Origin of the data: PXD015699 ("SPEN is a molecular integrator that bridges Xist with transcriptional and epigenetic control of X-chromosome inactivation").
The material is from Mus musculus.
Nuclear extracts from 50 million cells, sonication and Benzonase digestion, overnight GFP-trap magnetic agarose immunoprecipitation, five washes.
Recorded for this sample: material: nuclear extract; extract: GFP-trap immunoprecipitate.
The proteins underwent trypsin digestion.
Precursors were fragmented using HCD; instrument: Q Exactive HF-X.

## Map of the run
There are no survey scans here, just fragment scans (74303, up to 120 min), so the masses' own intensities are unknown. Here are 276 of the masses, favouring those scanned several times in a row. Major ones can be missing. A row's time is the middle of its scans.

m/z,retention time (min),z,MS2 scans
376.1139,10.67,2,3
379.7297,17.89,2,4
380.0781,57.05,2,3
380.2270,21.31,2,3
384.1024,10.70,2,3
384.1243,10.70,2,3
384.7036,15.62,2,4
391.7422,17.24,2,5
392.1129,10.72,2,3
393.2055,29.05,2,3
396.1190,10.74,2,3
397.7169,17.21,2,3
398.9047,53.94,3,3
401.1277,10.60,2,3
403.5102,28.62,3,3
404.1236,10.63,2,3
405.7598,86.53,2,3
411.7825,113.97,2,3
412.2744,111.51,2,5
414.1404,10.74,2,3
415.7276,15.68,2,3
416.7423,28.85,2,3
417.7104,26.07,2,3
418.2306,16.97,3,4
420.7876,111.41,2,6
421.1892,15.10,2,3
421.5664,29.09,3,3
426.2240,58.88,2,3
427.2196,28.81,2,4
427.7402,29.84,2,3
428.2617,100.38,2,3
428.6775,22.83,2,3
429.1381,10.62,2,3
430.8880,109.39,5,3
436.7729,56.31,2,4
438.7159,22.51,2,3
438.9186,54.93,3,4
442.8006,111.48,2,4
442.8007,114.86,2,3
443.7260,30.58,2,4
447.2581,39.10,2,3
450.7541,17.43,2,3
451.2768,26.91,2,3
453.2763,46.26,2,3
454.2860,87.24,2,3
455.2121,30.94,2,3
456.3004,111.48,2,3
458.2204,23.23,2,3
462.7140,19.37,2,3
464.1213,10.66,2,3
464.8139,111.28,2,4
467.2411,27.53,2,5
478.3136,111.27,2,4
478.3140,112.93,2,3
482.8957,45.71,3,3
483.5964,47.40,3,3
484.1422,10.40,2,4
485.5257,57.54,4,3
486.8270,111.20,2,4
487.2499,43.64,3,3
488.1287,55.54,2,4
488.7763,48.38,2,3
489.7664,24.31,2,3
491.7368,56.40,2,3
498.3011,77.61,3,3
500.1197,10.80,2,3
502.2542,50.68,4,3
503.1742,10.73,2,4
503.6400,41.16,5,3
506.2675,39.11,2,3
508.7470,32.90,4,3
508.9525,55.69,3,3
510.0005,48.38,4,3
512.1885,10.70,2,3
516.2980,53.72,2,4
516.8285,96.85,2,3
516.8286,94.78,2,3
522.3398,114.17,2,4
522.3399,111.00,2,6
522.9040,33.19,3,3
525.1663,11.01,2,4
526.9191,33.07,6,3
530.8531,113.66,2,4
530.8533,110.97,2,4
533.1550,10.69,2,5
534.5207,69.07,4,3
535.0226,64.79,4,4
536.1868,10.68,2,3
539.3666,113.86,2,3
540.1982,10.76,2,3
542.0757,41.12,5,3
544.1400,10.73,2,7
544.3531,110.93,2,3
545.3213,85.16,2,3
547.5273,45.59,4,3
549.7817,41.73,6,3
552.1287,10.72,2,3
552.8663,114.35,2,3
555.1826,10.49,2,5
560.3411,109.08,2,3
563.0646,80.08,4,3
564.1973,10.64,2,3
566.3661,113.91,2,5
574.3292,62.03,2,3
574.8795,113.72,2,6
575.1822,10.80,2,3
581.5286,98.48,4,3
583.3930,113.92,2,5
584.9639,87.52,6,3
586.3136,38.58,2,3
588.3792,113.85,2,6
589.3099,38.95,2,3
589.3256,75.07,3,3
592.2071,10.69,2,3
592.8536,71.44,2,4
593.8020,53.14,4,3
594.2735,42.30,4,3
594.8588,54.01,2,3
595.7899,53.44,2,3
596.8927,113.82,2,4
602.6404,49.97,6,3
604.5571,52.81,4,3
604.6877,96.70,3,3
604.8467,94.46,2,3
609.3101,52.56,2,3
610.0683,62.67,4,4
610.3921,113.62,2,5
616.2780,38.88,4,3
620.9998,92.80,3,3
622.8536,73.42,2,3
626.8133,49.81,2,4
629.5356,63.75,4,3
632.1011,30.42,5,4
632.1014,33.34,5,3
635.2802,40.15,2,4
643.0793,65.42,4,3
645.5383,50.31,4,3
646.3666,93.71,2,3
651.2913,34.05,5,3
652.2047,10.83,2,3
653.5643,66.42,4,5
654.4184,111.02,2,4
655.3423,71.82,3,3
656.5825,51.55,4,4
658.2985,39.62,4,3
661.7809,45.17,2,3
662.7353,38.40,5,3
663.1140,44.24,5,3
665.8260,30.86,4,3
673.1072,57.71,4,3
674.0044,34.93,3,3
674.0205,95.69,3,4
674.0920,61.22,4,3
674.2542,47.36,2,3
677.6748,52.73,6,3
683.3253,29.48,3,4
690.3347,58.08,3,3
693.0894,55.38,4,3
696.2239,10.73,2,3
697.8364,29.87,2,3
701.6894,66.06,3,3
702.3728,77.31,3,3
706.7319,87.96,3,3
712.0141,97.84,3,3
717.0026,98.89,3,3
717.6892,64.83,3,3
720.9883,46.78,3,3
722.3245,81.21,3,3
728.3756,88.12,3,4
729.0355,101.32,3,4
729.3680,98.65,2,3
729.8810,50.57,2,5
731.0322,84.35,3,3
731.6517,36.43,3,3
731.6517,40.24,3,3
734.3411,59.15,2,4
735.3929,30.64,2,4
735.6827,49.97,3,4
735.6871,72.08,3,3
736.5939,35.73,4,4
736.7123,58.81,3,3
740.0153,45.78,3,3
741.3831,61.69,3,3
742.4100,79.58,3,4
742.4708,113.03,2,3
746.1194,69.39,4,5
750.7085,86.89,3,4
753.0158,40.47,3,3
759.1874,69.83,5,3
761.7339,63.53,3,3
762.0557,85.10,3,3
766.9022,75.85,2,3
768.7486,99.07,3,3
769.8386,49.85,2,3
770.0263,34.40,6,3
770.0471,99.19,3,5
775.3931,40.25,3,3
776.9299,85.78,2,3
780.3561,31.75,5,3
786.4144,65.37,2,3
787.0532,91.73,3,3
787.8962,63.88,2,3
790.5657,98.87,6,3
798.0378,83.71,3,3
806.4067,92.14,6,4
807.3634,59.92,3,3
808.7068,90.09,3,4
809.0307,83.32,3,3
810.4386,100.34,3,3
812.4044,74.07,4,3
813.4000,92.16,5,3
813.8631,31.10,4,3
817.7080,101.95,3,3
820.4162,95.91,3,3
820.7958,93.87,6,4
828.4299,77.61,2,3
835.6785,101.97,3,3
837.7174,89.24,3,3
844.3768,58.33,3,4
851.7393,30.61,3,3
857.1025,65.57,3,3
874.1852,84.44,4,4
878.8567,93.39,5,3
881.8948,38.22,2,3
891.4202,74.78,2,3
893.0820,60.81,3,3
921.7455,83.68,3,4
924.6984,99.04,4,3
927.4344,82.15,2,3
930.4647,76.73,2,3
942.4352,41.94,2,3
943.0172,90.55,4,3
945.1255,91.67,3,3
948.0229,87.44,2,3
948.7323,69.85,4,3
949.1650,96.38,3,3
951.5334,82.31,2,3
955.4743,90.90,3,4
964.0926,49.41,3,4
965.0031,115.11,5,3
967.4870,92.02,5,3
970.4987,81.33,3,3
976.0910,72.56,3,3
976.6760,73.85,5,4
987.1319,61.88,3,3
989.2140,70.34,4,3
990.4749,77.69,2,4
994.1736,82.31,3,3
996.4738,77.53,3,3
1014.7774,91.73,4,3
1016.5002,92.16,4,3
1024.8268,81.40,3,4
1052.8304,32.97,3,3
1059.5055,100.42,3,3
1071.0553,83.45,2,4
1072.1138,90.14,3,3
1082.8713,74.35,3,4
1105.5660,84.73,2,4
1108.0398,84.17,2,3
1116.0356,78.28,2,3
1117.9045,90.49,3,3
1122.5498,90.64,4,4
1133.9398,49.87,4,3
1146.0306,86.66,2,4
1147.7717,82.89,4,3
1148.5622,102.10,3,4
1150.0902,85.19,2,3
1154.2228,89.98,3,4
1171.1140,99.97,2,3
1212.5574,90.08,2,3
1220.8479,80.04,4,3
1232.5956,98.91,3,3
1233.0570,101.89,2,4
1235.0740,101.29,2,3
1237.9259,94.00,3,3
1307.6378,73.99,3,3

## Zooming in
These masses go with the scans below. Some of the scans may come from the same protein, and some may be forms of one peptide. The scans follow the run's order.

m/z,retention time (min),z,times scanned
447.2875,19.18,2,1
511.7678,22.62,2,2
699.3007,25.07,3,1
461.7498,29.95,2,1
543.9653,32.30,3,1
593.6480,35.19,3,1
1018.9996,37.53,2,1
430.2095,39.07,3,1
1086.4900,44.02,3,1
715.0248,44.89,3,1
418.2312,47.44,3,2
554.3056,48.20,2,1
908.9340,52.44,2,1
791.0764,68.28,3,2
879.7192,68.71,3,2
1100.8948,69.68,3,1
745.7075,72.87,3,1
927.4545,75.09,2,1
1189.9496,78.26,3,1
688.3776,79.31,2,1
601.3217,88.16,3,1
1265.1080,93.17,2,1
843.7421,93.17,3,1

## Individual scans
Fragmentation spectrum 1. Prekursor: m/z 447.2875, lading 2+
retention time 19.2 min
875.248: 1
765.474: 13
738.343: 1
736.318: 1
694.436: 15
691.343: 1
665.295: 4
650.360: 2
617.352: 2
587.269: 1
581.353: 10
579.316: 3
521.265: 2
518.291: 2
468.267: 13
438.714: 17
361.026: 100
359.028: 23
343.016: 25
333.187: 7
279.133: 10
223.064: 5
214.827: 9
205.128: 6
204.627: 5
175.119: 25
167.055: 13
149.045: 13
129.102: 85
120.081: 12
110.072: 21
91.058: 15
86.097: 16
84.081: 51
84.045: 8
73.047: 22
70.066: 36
Peaks accounted for:
175.119,y1 +R
468.267,y4 +VGH
581.353,y5 +I
694.436,y6 +L
765.474,y7 +A
84.081,imm. K-NH3
86.097,imm. L/I
110.072,imm. H
Candidate sequences:
  KALIVGHR - 99%
Protein: Large ribosomal subunit protein uL14m (Mrpl14, Q9D1I6)

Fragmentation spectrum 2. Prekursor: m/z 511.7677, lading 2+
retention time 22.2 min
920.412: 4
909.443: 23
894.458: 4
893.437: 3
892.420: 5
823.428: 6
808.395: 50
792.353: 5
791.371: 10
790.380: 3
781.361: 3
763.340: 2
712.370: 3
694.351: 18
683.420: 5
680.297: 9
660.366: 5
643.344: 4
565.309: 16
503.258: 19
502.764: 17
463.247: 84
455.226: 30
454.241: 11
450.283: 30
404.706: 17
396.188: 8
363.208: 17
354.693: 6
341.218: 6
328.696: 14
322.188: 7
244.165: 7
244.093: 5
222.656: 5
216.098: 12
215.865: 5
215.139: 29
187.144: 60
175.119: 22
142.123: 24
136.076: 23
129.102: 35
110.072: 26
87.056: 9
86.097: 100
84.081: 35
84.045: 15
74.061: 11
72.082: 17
Peaks accounted for:
450.283,y3 +FRK
565.309,y4 +D
694.351,y5 +E
808.395,y6 +N
909.443,y7 +T
455.226,y7++
215.139,b2 +LT
129.102,y1-H2O
790.380,y6-H2O
791.371,y6-NH3
396.188,y6-NH3++
892.420,y7-NH3
187.144,a2
502.764,precursor-H2O++
503.258,precursor-NH3++
216.098,int(TN)
244.093,int(NE)
74.061,imm. T
84.045,imm. E-H2O
84.081,imm. K-NH3
86.097,imm. L/I
87.056,imm. N
Candidate sequences:
  LTNEDFRK - 99%
Protein: Protein Red (Ik, Q9Z1M8)

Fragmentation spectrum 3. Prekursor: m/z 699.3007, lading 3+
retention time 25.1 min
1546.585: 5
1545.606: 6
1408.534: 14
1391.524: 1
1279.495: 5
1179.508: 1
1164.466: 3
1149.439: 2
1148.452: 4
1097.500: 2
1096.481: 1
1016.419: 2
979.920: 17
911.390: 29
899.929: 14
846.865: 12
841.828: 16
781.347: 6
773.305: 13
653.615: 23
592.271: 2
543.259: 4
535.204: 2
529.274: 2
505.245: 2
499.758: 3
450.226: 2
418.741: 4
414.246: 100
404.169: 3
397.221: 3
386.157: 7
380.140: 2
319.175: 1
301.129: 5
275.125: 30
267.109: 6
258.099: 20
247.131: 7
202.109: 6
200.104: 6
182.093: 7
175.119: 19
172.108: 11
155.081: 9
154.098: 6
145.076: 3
Peaks accounted for:
175.119,y1 +R
414.246,y4 +PAA
529.274,y5 +D
1016.419,y9
1179.508,y10 +Y
781.347,y13++ +PRE
846.865,y14++ +M
911.390,y15++ +E
979.920,y16++ +H
653.615,y16+++
275.125,b2 +HH
404.169,b3 +E
535.204,b4 +M
841.828,b13++
397.221,y4-NH3
386.157,b3-H2O
247.131,a2
267.109,int(HE)
Candidate sequences:
  HHEMPREYNEDEDPAAR - 99%
Protein: Protein Red (Ik, Q9Z1M8)

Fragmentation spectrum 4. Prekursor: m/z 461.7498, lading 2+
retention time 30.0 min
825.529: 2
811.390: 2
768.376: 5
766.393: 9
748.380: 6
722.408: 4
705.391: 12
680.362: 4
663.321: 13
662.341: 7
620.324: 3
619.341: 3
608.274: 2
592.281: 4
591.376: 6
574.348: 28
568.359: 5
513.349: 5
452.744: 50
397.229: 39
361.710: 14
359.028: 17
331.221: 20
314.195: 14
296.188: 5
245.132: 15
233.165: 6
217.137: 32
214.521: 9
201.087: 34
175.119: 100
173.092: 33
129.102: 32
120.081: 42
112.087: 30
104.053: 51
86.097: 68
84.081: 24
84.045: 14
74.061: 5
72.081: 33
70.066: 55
Peaks accounted for:
175.119,y1 +R
331.221,y2 +R
591.376,y4 +FL
296.188,y4++
722.408,y5 +M
361.710,y5++
397.229,y6++ +A
201.087,b2 +EA
592.281,b5 +MFL
748.380,b6 +R
314.195,y2-NH3
574.348,y4-NH3
705.391,y5-NH3
173.092,a2
452.744,precursor-H2O++
84.045,imm. E-H2O
86.097,imm. L/I
104.053,imm. M
112.087,imm. R-NH3
120.081,imm. F
Candidate sequences:
  EAMFLRR - 98%
Protein: RNA-binding protein 42 (Rbm42, Q91V81)

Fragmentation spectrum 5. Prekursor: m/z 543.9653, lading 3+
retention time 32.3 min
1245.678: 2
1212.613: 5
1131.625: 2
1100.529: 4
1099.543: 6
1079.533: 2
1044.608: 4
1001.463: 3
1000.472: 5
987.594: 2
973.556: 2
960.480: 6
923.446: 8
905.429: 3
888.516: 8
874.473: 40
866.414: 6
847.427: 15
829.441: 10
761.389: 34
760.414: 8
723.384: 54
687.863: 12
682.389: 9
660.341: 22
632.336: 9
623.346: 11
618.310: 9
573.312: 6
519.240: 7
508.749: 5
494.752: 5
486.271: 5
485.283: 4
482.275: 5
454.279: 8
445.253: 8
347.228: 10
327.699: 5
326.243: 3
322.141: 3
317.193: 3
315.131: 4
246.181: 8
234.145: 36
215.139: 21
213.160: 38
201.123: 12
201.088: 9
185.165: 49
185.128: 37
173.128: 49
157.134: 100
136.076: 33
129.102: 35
Peaks accounted for:
234.145,y2 +SK
347.228,y3 +I
760.414,y7
888.516,y8 +K
987.594,y9 +V
1044.608,y10 +G
1131.625,y11 +S
1245.678,y12 +N
623.346,y12++
687.863,y13++ +E
723.384,y14++ +A
185.128,b2 +AL
129.102,y1-H2O
215.139,y4-NH3++
485.283,y9-H2O++
157.134,a2
315.131,int(AEN)
Candidate sequences:
  ALAENSGVKANEVISK - 99%
Protein: T-complex protein 1 subunit theta (Cct8, P42932)
Apparently also in the isolation window: LVLTSQAQAR/2 at m/z 543.82, with b2 213.160, b3 326.243, y4 445.253, y5 573.312, y6 660.341, y7 761.389, y8 874.473

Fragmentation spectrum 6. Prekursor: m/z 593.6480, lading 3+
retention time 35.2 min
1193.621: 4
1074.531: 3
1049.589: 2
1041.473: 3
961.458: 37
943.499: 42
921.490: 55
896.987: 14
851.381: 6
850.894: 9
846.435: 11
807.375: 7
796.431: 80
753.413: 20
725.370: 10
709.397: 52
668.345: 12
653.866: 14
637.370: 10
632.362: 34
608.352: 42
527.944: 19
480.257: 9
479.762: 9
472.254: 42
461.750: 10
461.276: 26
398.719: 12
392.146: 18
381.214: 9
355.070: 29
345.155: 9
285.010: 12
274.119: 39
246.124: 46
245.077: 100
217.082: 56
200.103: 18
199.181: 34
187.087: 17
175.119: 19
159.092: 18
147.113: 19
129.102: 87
Peaks accounted for:
175.119,y1 +R
668.345,y6
725.370,y7 +G
921.490,y9 +PV
1049.589,y10 +K
653.866,y13++ +LSG
753.413,y15++ +AQ
274.119,b2 +SW
345.155,b3 +A
246.124,a2
159.092,imm. W
Candidate sequences:
  SWAQLSGKPVGHEGGLR - 99%
Protein: Protein PRRC2B (Prrc2b, Q7TPM1)
Apparently also in the isolation window: DEFSTFGTRK/2 at m/z 594.29, with y1 147.113, b2 245.077, b3 392.146, y5 608.352, y6 709.397, y7 796.431, y8 943.499

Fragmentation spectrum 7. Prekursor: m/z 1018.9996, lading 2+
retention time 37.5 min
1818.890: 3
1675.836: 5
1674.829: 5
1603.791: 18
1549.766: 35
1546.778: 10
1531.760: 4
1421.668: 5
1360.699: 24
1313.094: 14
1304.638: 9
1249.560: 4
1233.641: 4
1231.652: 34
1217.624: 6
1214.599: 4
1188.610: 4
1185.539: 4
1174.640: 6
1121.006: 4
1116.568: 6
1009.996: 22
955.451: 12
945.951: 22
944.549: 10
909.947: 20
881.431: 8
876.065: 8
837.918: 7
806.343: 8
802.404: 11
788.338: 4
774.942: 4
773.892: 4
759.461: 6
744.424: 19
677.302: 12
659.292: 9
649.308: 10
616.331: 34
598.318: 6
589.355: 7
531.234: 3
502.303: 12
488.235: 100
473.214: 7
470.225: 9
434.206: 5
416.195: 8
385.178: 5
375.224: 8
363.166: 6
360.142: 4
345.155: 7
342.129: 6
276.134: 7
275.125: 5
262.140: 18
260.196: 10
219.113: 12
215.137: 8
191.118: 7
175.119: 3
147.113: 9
Peaks accounted for:
147.113,y1 +K
262.140,y2 +D
488.235,y4 +PE
616.331,y5 +K
744.424,y6 +K
944.549,y8 +SL
1174.640,y10 +TE
1231.652,y11 +G
1360.699,y12 +E
1546.778,y13 +W
773.892,y13++
1603.791,y14 +G
802.404,y14++
1674.829,y15 +A
837.918,y15++
881.431,y16++ +S
1818.890,y17 +G
909.947,y17++
219.113,b2 +FA
276.134,b3 +G
363.166,b4 +S
434.206,b5 +A
677.302,b7 +GW
806.343,b8 +E
1421.668,b14
1549.766,b15 +K
945.951,b18++ +PED
470.225,y4-H2O
598.318,y5-H2O
345.155,b4-H2O
416.195,b5-H2O
473.214,b6-H2O
659.292,b7-H2O
788.338,b8-H2O
1531.760,b15-H2O
191.118,a2
649.308,a7
1009.996,precursor-H2O++
342.129,int(PED)
1675.836,y15 iso1
Candidate sequences:
  FAGSAGWEGTESLKKPEDK - 99%
Protein: Protein Red (Ik, Q9Z1M8)

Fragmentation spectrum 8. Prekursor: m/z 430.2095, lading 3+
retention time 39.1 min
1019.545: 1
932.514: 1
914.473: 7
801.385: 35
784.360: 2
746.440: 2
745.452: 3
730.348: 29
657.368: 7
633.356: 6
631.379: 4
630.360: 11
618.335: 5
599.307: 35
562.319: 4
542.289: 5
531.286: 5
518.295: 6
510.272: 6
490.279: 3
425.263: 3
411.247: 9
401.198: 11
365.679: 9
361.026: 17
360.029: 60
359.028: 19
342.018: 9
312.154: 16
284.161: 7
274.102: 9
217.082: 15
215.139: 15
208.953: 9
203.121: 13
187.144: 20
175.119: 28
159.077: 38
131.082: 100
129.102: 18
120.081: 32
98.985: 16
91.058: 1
Peaks accounted for:
175.119,y1 +R
411.247,y3 +HV
542.289,y4 +M
599.307,y5 +G
730.348,y6 +M
365.679,y6++
801.385,y7 +A
401.198,y7++
914.473,y8 +L
159.077,b2 +SA
274.102,b3 +D
784.360,y7-NH3
131.082,a2
187.144,int(TL-CO)
215.139,int(TL)
217.082,int(DT)
Candidate sequences:
  SADTLAMGMHVR - 99%
Protein: Protein PRRC2B (Prrc2b, Q7TPM1)

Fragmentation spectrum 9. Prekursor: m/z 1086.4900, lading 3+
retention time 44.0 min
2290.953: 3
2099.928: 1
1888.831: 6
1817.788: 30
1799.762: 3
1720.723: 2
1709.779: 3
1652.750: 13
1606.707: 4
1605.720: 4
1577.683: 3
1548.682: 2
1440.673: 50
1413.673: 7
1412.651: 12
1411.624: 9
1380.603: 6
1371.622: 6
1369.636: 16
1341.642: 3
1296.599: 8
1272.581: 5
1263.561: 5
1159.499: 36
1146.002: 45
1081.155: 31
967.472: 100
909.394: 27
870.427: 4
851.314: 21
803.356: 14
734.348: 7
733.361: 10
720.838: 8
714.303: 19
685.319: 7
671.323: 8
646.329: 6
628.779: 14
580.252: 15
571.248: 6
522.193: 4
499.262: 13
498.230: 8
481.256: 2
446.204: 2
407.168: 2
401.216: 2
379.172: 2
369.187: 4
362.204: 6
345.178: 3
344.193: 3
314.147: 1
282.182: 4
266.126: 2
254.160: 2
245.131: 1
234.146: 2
Peaks accounted for:
234.146,y2 +SK
362.204,y3 +Q
499.262,y4 +H
646.329,y5 +F
733.361,y6 +S
870.427,y7 +H
967.472,y8 +P
1296.599,y11 +VDD
1411.624,y12 +D
1548.682,y13 +H
1605.720,y14 +G
803.356,y14++
1720.723,y15 +D
1817.788,y16 +P
909.394,y16++
1888.831,y17 +A
1272.581,y23++
1380.603,y25++ +SE
498.230,b4
714.303,b6 +SE
1159.499,b10
580.252,b10++
628.779,b11++ +P
1369.636,b12 +L
685.319,b12++
1440.673,b13 +A
720.838,b13++
1652.750,b15 +PD
1709.779,b16 +G
2290.953,b21
1146.002,b21++
344.193,y3-H2O
345.178,y3-NH3
481.256,y4-H2O
1799.762,y16-H2O
1263.561,y23-H2O++
1371.622,y25-H2O++
571.248,b10-H2O++
1341.642,a12
266.126,int(HQ)
282.182,int(PLA)
407.168,int(PDGH)
446.204,int(PFSN)
522.193,int(PDGHD)
Candidate sequences:
  PERDSEPFSNPLAPDGHDVDDPHSFHQSK - 99%
Protein: Protein Red (Ik, Q9Z1M8)

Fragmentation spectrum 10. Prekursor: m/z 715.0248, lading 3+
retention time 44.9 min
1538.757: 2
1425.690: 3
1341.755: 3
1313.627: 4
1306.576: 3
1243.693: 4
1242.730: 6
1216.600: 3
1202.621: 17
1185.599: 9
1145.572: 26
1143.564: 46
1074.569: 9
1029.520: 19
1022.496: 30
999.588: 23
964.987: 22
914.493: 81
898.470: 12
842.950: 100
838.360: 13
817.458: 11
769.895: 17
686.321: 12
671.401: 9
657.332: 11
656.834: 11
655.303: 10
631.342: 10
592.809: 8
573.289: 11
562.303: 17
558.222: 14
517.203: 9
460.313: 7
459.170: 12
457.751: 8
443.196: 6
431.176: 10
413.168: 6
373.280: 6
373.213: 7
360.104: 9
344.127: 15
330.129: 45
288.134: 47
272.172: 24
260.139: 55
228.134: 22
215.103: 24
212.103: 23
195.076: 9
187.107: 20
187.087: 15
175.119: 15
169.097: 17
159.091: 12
Peaks accounted for:
373.280,y3 +LIK
999.588,y10
1341.755,y13 +VDK
842.950,y16++ +PMD
964.987,y18++ +DE
1022.496,y19++ +D
215.103,b2 +VD
330.129,b3 +D
459.170,b4 +E
898.470,y17-H2O++
187.107,a2
431.176,a4
212.103,int(GPG)
344.127,int(PMD)
360.104,int(DDE)
443.196,int(PMDV)
558.222,int(PMDVD)
686.321,int(PMDVDK)
Candidate sequences:
  VDDEPMDVDKGPGSAKELIK - 90%
Protein: Protein Red (Ik, Q9Z1M8)

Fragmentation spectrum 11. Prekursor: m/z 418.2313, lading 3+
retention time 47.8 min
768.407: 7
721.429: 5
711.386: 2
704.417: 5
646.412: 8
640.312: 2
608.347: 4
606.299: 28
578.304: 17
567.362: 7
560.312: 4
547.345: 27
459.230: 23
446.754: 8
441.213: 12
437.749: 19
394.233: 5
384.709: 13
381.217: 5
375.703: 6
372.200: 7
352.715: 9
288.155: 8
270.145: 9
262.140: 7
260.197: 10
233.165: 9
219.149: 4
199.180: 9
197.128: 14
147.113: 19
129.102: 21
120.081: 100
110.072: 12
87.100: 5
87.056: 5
Peaks accounted for: nothing assigned
Candidate sequences: no reliable match

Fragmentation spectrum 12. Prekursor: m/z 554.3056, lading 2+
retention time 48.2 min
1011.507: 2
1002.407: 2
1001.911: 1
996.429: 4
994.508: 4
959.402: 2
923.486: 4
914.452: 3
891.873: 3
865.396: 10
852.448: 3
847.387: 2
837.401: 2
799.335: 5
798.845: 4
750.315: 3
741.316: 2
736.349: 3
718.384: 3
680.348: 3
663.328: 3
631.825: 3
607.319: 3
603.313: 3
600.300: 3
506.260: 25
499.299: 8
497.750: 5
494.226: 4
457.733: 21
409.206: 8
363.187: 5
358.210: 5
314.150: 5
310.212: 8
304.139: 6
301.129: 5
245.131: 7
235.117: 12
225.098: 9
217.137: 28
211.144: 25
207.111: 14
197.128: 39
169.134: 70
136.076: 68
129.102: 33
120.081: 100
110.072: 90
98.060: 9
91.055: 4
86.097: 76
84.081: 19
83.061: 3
Peaks accounted for: nothing assigned
Candidate sequences: unidentified

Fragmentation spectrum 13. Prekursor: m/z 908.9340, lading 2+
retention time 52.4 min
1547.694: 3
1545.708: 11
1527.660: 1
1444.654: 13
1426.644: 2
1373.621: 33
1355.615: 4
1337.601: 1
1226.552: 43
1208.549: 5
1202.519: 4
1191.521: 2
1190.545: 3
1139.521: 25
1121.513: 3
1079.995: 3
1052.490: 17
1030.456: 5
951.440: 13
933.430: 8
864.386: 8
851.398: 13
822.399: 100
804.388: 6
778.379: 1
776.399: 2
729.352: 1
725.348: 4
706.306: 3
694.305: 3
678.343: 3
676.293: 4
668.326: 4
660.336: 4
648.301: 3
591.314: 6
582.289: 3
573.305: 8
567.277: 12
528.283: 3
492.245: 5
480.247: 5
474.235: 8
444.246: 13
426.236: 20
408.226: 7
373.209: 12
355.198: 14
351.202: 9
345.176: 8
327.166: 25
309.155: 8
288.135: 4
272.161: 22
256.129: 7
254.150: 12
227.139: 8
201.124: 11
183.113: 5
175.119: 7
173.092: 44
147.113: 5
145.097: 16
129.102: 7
Peaks accounted for:
147.113,y1 +K
351.202,y3 +GF
480.247,y4 +E
567.277,y5 +S
668.326,y6 +T
725.348,y7 +G
822.399,y8 +P
951.440,y9 +E
1052.490,y10 +T
1139.521,y11 +S
1226.552,y12 +S
1373.621,y13 +F
1444.654,y14 +A
1545.708,y15 +T
173.092,b2 +TA
272.161,b3 +V
373.209,b4 +T
444.246,b5 +A
591.314,b6 +F
678.343,b7 +S
129.102,y1-H2O
804.388,y8-H2O
933.430,y9-H2O
1121.513,y11-H2O
1208.549,y12-H2O
1355.615,y13-H2O
1426.644,y14-H2O
254.150,b3-H2O
355.198,b4-H2O
426.236,b5-H2O
573.305,b6-H2O
660.336,b7-H2O
145.097,a2
183.113,int(VT-H2O)
201.124,int(VT)
256.129,int(PGT)
Candidate sequences:
  TAVTAFSSTEPGTSEGFK - 99%
Protein: a variant or close relative of Protein PRRC2B (Prrc2b, Q7TPM1)

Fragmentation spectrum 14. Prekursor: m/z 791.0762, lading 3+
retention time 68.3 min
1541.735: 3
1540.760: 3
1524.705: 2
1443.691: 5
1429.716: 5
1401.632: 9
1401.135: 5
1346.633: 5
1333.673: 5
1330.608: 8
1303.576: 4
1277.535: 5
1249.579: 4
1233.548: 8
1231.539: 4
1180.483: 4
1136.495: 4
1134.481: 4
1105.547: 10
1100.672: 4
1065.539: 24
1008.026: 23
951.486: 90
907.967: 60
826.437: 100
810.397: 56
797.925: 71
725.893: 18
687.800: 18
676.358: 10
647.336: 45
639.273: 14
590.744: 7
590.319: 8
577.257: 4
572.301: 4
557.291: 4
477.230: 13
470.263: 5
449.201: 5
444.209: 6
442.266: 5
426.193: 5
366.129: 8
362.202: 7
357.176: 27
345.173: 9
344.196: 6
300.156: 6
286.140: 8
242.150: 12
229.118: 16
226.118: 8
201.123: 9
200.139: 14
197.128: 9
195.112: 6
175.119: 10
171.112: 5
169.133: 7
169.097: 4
Peaks accounted for:
175.119,y1 +R
572.301,y9++
797.925,y14++
826.437,y15++ +G
907.967,y16++ +Y
951.486,y17++ +S
1008.026,y18++ +L
1065.539,y19++ +D
242.150,b3 +GAL
357.176,b4 +D
470.263,b5 +L
557.291,b6 +S
442.266,a5
201.123,int(LS)
226.118,int(PQ)
229.118,int(LD)
300.156,int(ALD)
Candidate sequences:
  GALDLSYGPGPSLRPQNVTSWR - 90%
Protein: Protein PRRC2B (Prrc2b, Q7TPM1)

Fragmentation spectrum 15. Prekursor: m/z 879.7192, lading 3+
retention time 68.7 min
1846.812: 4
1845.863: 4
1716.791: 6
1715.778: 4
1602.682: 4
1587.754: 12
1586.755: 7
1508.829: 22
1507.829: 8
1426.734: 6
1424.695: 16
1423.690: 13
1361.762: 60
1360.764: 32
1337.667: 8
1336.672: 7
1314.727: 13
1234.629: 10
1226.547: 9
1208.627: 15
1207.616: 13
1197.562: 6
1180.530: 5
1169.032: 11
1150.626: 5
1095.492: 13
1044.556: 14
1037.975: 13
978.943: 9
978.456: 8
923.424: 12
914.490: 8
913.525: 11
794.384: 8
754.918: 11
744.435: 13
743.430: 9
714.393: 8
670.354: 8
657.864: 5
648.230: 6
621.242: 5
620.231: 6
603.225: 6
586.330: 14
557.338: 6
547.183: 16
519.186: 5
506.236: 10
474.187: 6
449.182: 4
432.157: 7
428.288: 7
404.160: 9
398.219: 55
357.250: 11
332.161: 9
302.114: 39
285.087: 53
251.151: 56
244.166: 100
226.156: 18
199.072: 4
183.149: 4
Peaks accounted for:
244.166,y2 +PK
357.250,y3 +L
428.288,y4 +A
1044.556,y9
1207.616,y10 +Y
1423.690,y12 +SE
1586.755,y13 +Y
302.114,b2 +WD
449.182,b3 +F
226.156,y2-H2O
474.187,int(DTQE)
1208.627,y10 iso1
1424.695,y12 iso1
1587.754,y13 iso1
Candidate sequences:
  WDFDTQEEYSEYMNNKEALPK - 99%
Protein: Protein Red (Ik, Q9Z1M8)

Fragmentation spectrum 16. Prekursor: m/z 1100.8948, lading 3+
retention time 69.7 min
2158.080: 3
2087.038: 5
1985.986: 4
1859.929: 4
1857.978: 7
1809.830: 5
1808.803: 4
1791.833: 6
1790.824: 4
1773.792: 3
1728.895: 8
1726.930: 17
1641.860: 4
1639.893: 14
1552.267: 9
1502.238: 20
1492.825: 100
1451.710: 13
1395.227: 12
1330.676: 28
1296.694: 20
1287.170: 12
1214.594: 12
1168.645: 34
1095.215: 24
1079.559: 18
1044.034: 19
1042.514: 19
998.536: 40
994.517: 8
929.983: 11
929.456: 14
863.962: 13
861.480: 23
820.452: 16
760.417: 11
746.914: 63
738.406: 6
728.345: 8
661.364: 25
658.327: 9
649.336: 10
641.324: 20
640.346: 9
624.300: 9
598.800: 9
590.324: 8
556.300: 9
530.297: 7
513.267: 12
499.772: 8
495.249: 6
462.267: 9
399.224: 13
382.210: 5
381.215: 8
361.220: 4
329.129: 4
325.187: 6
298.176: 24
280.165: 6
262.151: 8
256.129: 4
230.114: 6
Peaks accounted for:
262.151,y2 +SR
361.220,y3 +V
462.267,y4 +T
590.324,y5 +Q
661.364,y6 +A
760.417,y7 +V
861.480,y8 +T
998.536,y9 +H
499.772,y9++
1168.645,y11 +GI
1296.694,y12 +Q
1492.825,y14 +PV
746.914,y14++
1639.893,y15 +F
820.452,y15++
1726.930,y16 +S
863.962,y16++
1857.978,y17 +M
2087.038,y19 +TQ
1044.034,y19++
2158.080,y20 +A
1079.559,y20++
1287.170,y24++
1330.676,y25++ +S
1451.710,y27++ +NQ
1502.238,y28++ +T
298.176,b3 +TPV
399.224,b4 +T
513.267,b5 +N
641.324,b6 +Q
728.345,b7 +S
1042.514,b10 +SNL
1214.594,b12 +TA
640.346,y12-NH3++
738.406,y14-NH3++
280.165,b3-H2O
381.215,b4-H2O
495.249,b5-H2O
624.300,b6-NH3
1790.824,b17-H2O
1791.833,b17-NH3
1095.215,precursor-NH3+++
230.114,int(TQ)
325.187,int(PVQ)
382.210,int(PVQG)
Candidate sequences:
  TPVTNQSSNLTATQMSFPVQGIHTVAQTVSR - 99%
Protein: AT-rich interactive domain-containing protein 2 (Arid2, E9Q7E2)

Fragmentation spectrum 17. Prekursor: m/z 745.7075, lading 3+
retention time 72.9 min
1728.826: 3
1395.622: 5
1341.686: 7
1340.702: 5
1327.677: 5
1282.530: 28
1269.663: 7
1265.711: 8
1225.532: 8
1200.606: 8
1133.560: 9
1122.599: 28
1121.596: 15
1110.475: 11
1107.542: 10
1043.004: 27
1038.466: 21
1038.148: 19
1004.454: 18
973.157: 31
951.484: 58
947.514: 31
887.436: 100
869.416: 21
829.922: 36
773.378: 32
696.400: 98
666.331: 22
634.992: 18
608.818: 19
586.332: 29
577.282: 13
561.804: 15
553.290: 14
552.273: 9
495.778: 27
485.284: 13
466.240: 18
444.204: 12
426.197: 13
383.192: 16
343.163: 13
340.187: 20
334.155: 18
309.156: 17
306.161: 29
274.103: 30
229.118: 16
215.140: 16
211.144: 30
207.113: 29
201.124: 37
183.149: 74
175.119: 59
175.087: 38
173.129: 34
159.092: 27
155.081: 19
Peaks accounted for:
175.119,y1 +R
608.818,y10++
666.331,y11++ +D
773.378,y13++ +VD
829.922,y14++ +I
887.436,y15++ +D
951.484,y16++ +K
334.155,b2 +FW
577.282,b4 +KD
1728.826,b14-NH3
306.161,a2
343.163,int(NEV)
159.092,imm. W
Candidate sequences:
  FWKDIVDDNEVRDLISDR - 90%
Protein: AT-rich interactive domain-containing protein 2 (Arid2, E9Q7E2)

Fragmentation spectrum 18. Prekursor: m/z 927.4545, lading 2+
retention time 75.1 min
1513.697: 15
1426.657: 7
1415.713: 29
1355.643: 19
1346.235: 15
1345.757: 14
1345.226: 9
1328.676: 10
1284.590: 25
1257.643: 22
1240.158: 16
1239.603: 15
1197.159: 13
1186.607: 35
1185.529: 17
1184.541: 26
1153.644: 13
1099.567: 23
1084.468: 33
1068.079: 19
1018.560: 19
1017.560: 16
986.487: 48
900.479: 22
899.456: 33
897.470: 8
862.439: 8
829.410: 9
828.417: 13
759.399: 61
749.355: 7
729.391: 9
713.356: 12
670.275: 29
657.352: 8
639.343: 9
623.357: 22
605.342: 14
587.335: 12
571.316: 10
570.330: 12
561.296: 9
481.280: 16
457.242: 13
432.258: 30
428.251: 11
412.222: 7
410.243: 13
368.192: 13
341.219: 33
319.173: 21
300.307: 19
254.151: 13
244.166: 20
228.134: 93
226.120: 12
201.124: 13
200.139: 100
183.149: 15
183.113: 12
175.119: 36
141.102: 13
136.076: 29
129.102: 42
Peaks accounted for:
175.119,y1 +R
319.173,y3 +GS
432.258,y4 +L
561.296,y5 +E
759.399,y7 +PT
1084.468,y10 +SAS(+79.97)
1284.590,y12 +SL
1355.643,y13 +A
1426.657,y14 +A
1513.697,y15 +S
228.134,b2 +NI
341.219,b3 +I
428.251,b4 +S
570.330,b6 +AA
657.352,b7 +S
828.417,y8-H3PO4
899.456,y9-H3PO4
986.487,y10-H3PO4
1099.567,y11-H3PO4
1186.607,y12-H3PO4
1257.643,y13-H3PO4
1328.676,y14-H3PO4
1415.713,y15-H3PO4
410.243,b4-H2O
481.280,b5-H2O
639.343,b7-H2O
200.139,a2
183.113,int(IS-H2O)
201.124,int(IS)
Candidate sequences:
  NIISAASLSAS(+79.97)PTELGSR - 98%
Protein: Protein PRRC2B (Prrc2b, Q7TPM1)

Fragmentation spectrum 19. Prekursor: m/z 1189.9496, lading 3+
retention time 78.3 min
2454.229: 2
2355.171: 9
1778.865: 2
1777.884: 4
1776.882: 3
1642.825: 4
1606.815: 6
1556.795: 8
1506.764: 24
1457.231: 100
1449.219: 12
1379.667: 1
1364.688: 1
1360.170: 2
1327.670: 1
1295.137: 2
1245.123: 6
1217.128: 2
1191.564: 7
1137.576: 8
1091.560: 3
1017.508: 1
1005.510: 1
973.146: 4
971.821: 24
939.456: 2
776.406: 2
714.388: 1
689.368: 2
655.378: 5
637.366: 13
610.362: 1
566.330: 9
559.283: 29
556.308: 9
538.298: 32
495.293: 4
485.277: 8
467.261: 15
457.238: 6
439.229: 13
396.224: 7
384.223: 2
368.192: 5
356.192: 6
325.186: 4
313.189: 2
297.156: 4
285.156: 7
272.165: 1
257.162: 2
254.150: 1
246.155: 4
Peaks accounted for:
246.155,y2 +AR
559.283,y5 +SPE
1137.576,y10
939.456,y18++
1017.508,y20++ +VG
1245.123,y25++
1360.170,y27++ +MV
1457.231,y29++ +PP
1506.764,y30++ +V
1606.815,y32++ +TV
285.156,b4
356.192,b5 +A
457.238,b6 +T
556.308,b7 +V
655.378,b8 +V
439.229,b6-H2O
538.298,b7-H2O
637.366,b8-H2O
257.162,a4
254.150,int(VGP)
Candidate sequences:
  AAAAATVVPPMVGGPPFVGPVGFGPADRGHLDSPEAR - 90%
Protein: RNA-binding protein 42 (Rbm42, Q91V81)

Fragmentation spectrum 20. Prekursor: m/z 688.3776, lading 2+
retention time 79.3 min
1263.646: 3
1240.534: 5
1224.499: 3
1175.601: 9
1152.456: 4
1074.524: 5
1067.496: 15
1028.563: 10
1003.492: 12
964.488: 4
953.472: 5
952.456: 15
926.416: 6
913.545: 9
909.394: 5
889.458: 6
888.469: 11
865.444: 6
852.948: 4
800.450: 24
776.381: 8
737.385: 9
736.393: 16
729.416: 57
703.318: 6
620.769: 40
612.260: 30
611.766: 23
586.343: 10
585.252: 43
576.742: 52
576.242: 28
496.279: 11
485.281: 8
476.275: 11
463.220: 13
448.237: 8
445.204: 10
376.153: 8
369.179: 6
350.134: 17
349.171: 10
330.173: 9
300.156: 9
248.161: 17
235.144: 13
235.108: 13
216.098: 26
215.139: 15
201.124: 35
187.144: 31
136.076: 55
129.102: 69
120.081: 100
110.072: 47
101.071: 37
Peaks accounted for:
349.171,y3 +DSK
448.237,y4 +V
729.416,y7 +PAL
800.450,y8 +A
913.545,y9 +L
1028.563,y10 +D
201.124,b2 +LS
463.220,b4 +FD
129.102,y1-H2O
445.204,b4-H2O
300.156,int(DLA)
350.134,int(SFD)
496.279,int(PALVD)
120.081,imm. F
Candidate sequences:
  LSFDLAPALVDSK - 99%
Protein: TOG array regulator of axonemal microtubules protein 1 (Togaram1, Q6A070)
Apparently also in the isolation window: QYSHHSSVQDAISQLDSELM(+15.99)DITK/4 at m/z 687.83, with y2 248.161, y4 476.275, y6 736.393, b8 926.416, y9 1067.496, b11 1240.534

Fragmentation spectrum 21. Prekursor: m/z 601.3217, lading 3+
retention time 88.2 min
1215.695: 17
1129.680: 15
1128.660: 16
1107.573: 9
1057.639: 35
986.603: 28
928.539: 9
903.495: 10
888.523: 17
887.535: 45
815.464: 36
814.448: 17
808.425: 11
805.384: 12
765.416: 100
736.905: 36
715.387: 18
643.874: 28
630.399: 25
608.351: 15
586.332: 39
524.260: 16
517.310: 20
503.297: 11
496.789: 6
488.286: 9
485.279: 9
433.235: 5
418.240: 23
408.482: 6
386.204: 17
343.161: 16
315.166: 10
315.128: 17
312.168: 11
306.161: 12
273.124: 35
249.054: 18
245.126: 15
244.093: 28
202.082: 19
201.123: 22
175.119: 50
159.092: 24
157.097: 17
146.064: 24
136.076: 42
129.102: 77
Peaks accounted for:
175.119,y1 +R
418.240,y4 +SGV
517.310,y5 +V
630.399,y6 +L
887.535,y8 +EK
986.603,y9 +V
1057.639,y10 +A
1128.660,y11 +A
1215.695,y12 +S
608.351,y12++
643.874,y13++ +A
736.905,y15++ +GE
765.416,y16++ +G
273.124,b2 +(+42.01)-MV
146.064,a1
129.102,int(VG-CO)
157.097,int(VG)
244.093,int(GGE)
315.128,int(GGEA)
343.161,int(VGGE)
Candidate sequences:
  (+42.01)-MVGGEASAAVEKLVSGVR - 99%
Protein: CDKN2AIP N-terminal-like protein (Cdkn2aipnl, Q9D211)

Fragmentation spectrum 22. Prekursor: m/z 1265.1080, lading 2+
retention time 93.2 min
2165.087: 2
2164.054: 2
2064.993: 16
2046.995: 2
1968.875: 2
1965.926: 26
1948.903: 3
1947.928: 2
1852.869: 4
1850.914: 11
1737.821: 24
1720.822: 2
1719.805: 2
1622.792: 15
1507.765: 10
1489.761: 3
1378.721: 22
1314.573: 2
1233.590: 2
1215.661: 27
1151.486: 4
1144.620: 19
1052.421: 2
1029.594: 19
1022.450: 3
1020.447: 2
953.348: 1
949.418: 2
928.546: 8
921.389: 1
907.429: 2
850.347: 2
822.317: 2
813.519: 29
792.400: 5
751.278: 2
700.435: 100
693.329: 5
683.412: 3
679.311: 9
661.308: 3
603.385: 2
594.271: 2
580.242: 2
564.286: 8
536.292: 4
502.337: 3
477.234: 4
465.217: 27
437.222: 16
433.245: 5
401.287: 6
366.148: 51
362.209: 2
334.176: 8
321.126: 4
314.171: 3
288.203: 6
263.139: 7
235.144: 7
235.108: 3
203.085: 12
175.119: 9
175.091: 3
Peaks accounted for:
175.119,y1 +R
288.203,y2 +I
401.287,y3 +L
502.337,y4 +T
603.385,y5 +T
700.435,y6 +P
813.519,y7 +I
928.546,y8 +D
1029.594,y9 +T
1144.620,y10 +D
1215.661,y11 +A
1378.721,y12 +Y
1507.765,y13 +E
1622.792,y14 +D
1737.821,y15 +D
1850.914,y16 +L
1965.926,y17 +D
2064.993,y18 +V
2164.054,y19 +V
203.085,b2 +MA
366.148,b3 +Y
465.217,b4 +V
564.286,b5 +V
679.311,b6 +D
792.400,b7 +L
907.429,b8 +D
1022.450,b9 +D
1151.486,b10 +E
683.412,y6-NH3
1489.761,y13-H2O
1719.805,y15-H2O
1947.928,y17-H2O
1948.903,y17-NH3
2046.995,y18-H2O
661.308,b6-H2O
175.091,a2
437.222,a4
536.292,a5
235.108,int(AY)
235.144,int(YV-CO)
263.139,int(YV)
314.171,int(VVD)
334.176,int(AYV)
362.209,int(YVV)
433.245,int(AYVV)
477.234,int(YVVD)
1720.822,y15-H2O iso1
Candidate sequences:
  MAYVVDLDDEYADTDIPTTLIR - 99%
Protein: Protein Red (Ik, Q9Z1M8)

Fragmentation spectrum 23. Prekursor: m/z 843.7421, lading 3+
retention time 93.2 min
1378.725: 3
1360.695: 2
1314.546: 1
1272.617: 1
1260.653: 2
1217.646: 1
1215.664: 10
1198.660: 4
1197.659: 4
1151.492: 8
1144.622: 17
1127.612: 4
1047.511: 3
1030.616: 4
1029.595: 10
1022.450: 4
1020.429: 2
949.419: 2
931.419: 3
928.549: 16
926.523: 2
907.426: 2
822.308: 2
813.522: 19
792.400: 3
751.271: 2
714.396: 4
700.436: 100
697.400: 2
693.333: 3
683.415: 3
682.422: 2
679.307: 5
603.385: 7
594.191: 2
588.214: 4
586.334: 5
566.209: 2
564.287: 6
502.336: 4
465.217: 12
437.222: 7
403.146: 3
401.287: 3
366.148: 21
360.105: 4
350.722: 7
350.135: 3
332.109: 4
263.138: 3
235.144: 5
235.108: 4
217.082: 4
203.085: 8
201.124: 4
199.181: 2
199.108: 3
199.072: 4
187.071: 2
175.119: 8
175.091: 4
Same neutral mass as scan 22, at another charge and at about the same time. Shared peaks include scan 22's y5, y6, y7, y8, y9, y10, y11 and y12.
Peaks accounted for:
175.119,y1 +R
401.287,y3 +LI
502.336,y4 +T
603.385,y5 +T
700.436,y6 +P
350.722,y6++
813.522,y7 +I
928.549,y8 +D
1029.595,y9 +T
1144.622,y10 +D
1215.664,y11 +A
1378.725,y12 +Y
203.085,b2 +MA
366.148,b3 +Y
465.217,b4 +V
564.287,b5 +V
679.307,b6 +D
792.400,b7 +L
907.426,b8 +D
1022.450,b9 +D
1151.492,b10 +E
1314.546,b11 +Y
682.422,y6-H2O
683.415,y6-NH3
1197.659,y11-H2O
175.091,a2
437.222,a4
187.071,int(AD)
199.072,int(DT-H2O)
199.108,int(PT)
217.082,int(DT)
235.108,int(AY)
235.144,int(YV-CO)
263.138,int(YV)
332.109,int(DTD)
350.135,int(YAD)
360.105,int(DDE)
403.146,int(ADTD)
1198.660,y11-H2O iso1
Candidate sequences:
  MAYVVDLDDEYADTDIPTTLIR - 99%
Protein: Protein Red (Ik, Q9Z1M8)

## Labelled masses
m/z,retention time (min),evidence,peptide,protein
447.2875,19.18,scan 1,KALIVGHR,Mrpl14
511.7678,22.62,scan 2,LTNEDFRK,Ik
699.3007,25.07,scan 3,HHEMPREYNEDEDPAAR,Ik
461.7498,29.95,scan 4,EAMFLRR,Rbm42
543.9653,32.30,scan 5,ALAENSGVKANEVISK,Cct8
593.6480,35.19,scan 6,SWAQLSGKPVGHEGGLR,Prrc2b
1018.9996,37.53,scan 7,FAGSAGWEGTESLKKPEDK,Ik
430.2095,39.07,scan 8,SADTLAMGMHVR,Prrc2b
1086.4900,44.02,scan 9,PERDSEPFSNPLAPDGHDVDDPHSFHQSK,Ik
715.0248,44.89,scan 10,VDDEPMDVDKGPGSAKELIK,Ik
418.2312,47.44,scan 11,no label,-
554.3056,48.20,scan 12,no label,-
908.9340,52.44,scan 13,TAVTAFSSTEPGTSEGFK,a variant or close relative of Prrc2b
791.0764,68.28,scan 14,GALDLSYGPGPSLRPQNVTSWR,Prrc2b
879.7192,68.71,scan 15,WDFDTQEEYSEYMNNKEALPK,Ik
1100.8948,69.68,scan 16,TPVTNQSSNLTATQMSFPVQGIHTVAQTVSR,Arid2
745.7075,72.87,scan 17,FWKDIVDDNEVRDLISDR,Arid2
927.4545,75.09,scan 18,NIISAASLSAS(+79.97)PTELGSR,Prrc2b
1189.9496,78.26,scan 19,AAAAATVVPPMVGGPPFVGPVGFGPADRGHLDSPEAR,Rbm42
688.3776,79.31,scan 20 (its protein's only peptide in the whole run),LSFDLAPALVDSK,Togaram1 (rests on one peptide)
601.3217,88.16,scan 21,(+42.01)-MVGGEASAAVEKLVSGVR,Cdkn2aipnl
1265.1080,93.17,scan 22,MAYVVDLDDEYADTDIPTTLIR,Ik
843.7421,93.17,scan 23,MAYVVDLDDEYADTDIPTTLIR,Ik

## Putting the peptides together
- Scans 2, 3, 7, 9, 10, 15, 22 and 23: 7 peptides of Protein Red (Ik, Q9Z1M8). These scans cover residues 2-38, 57-73, 237-258, 389-408, 414-432 and 481-501 of its 557 residues.
- Scans 4 and 19: 2 peptides of RNA-binding protein 42 (Rbm42, Q91V81). These scans cover residues 101-144 of its 478 residues.
- Scans 6, 8, 13, 14 and 18: 5 peptides of Protein PRRC2B (Prrc2b, Q7TPM1) or of its close relatives.
- Scans 16 and 17: 2 peptides of AT-rich interactive domain-containing protein 2 (Arid2, E9Q7E2). These scans cover residues 236-253 and 653-683 of its 1828 residues.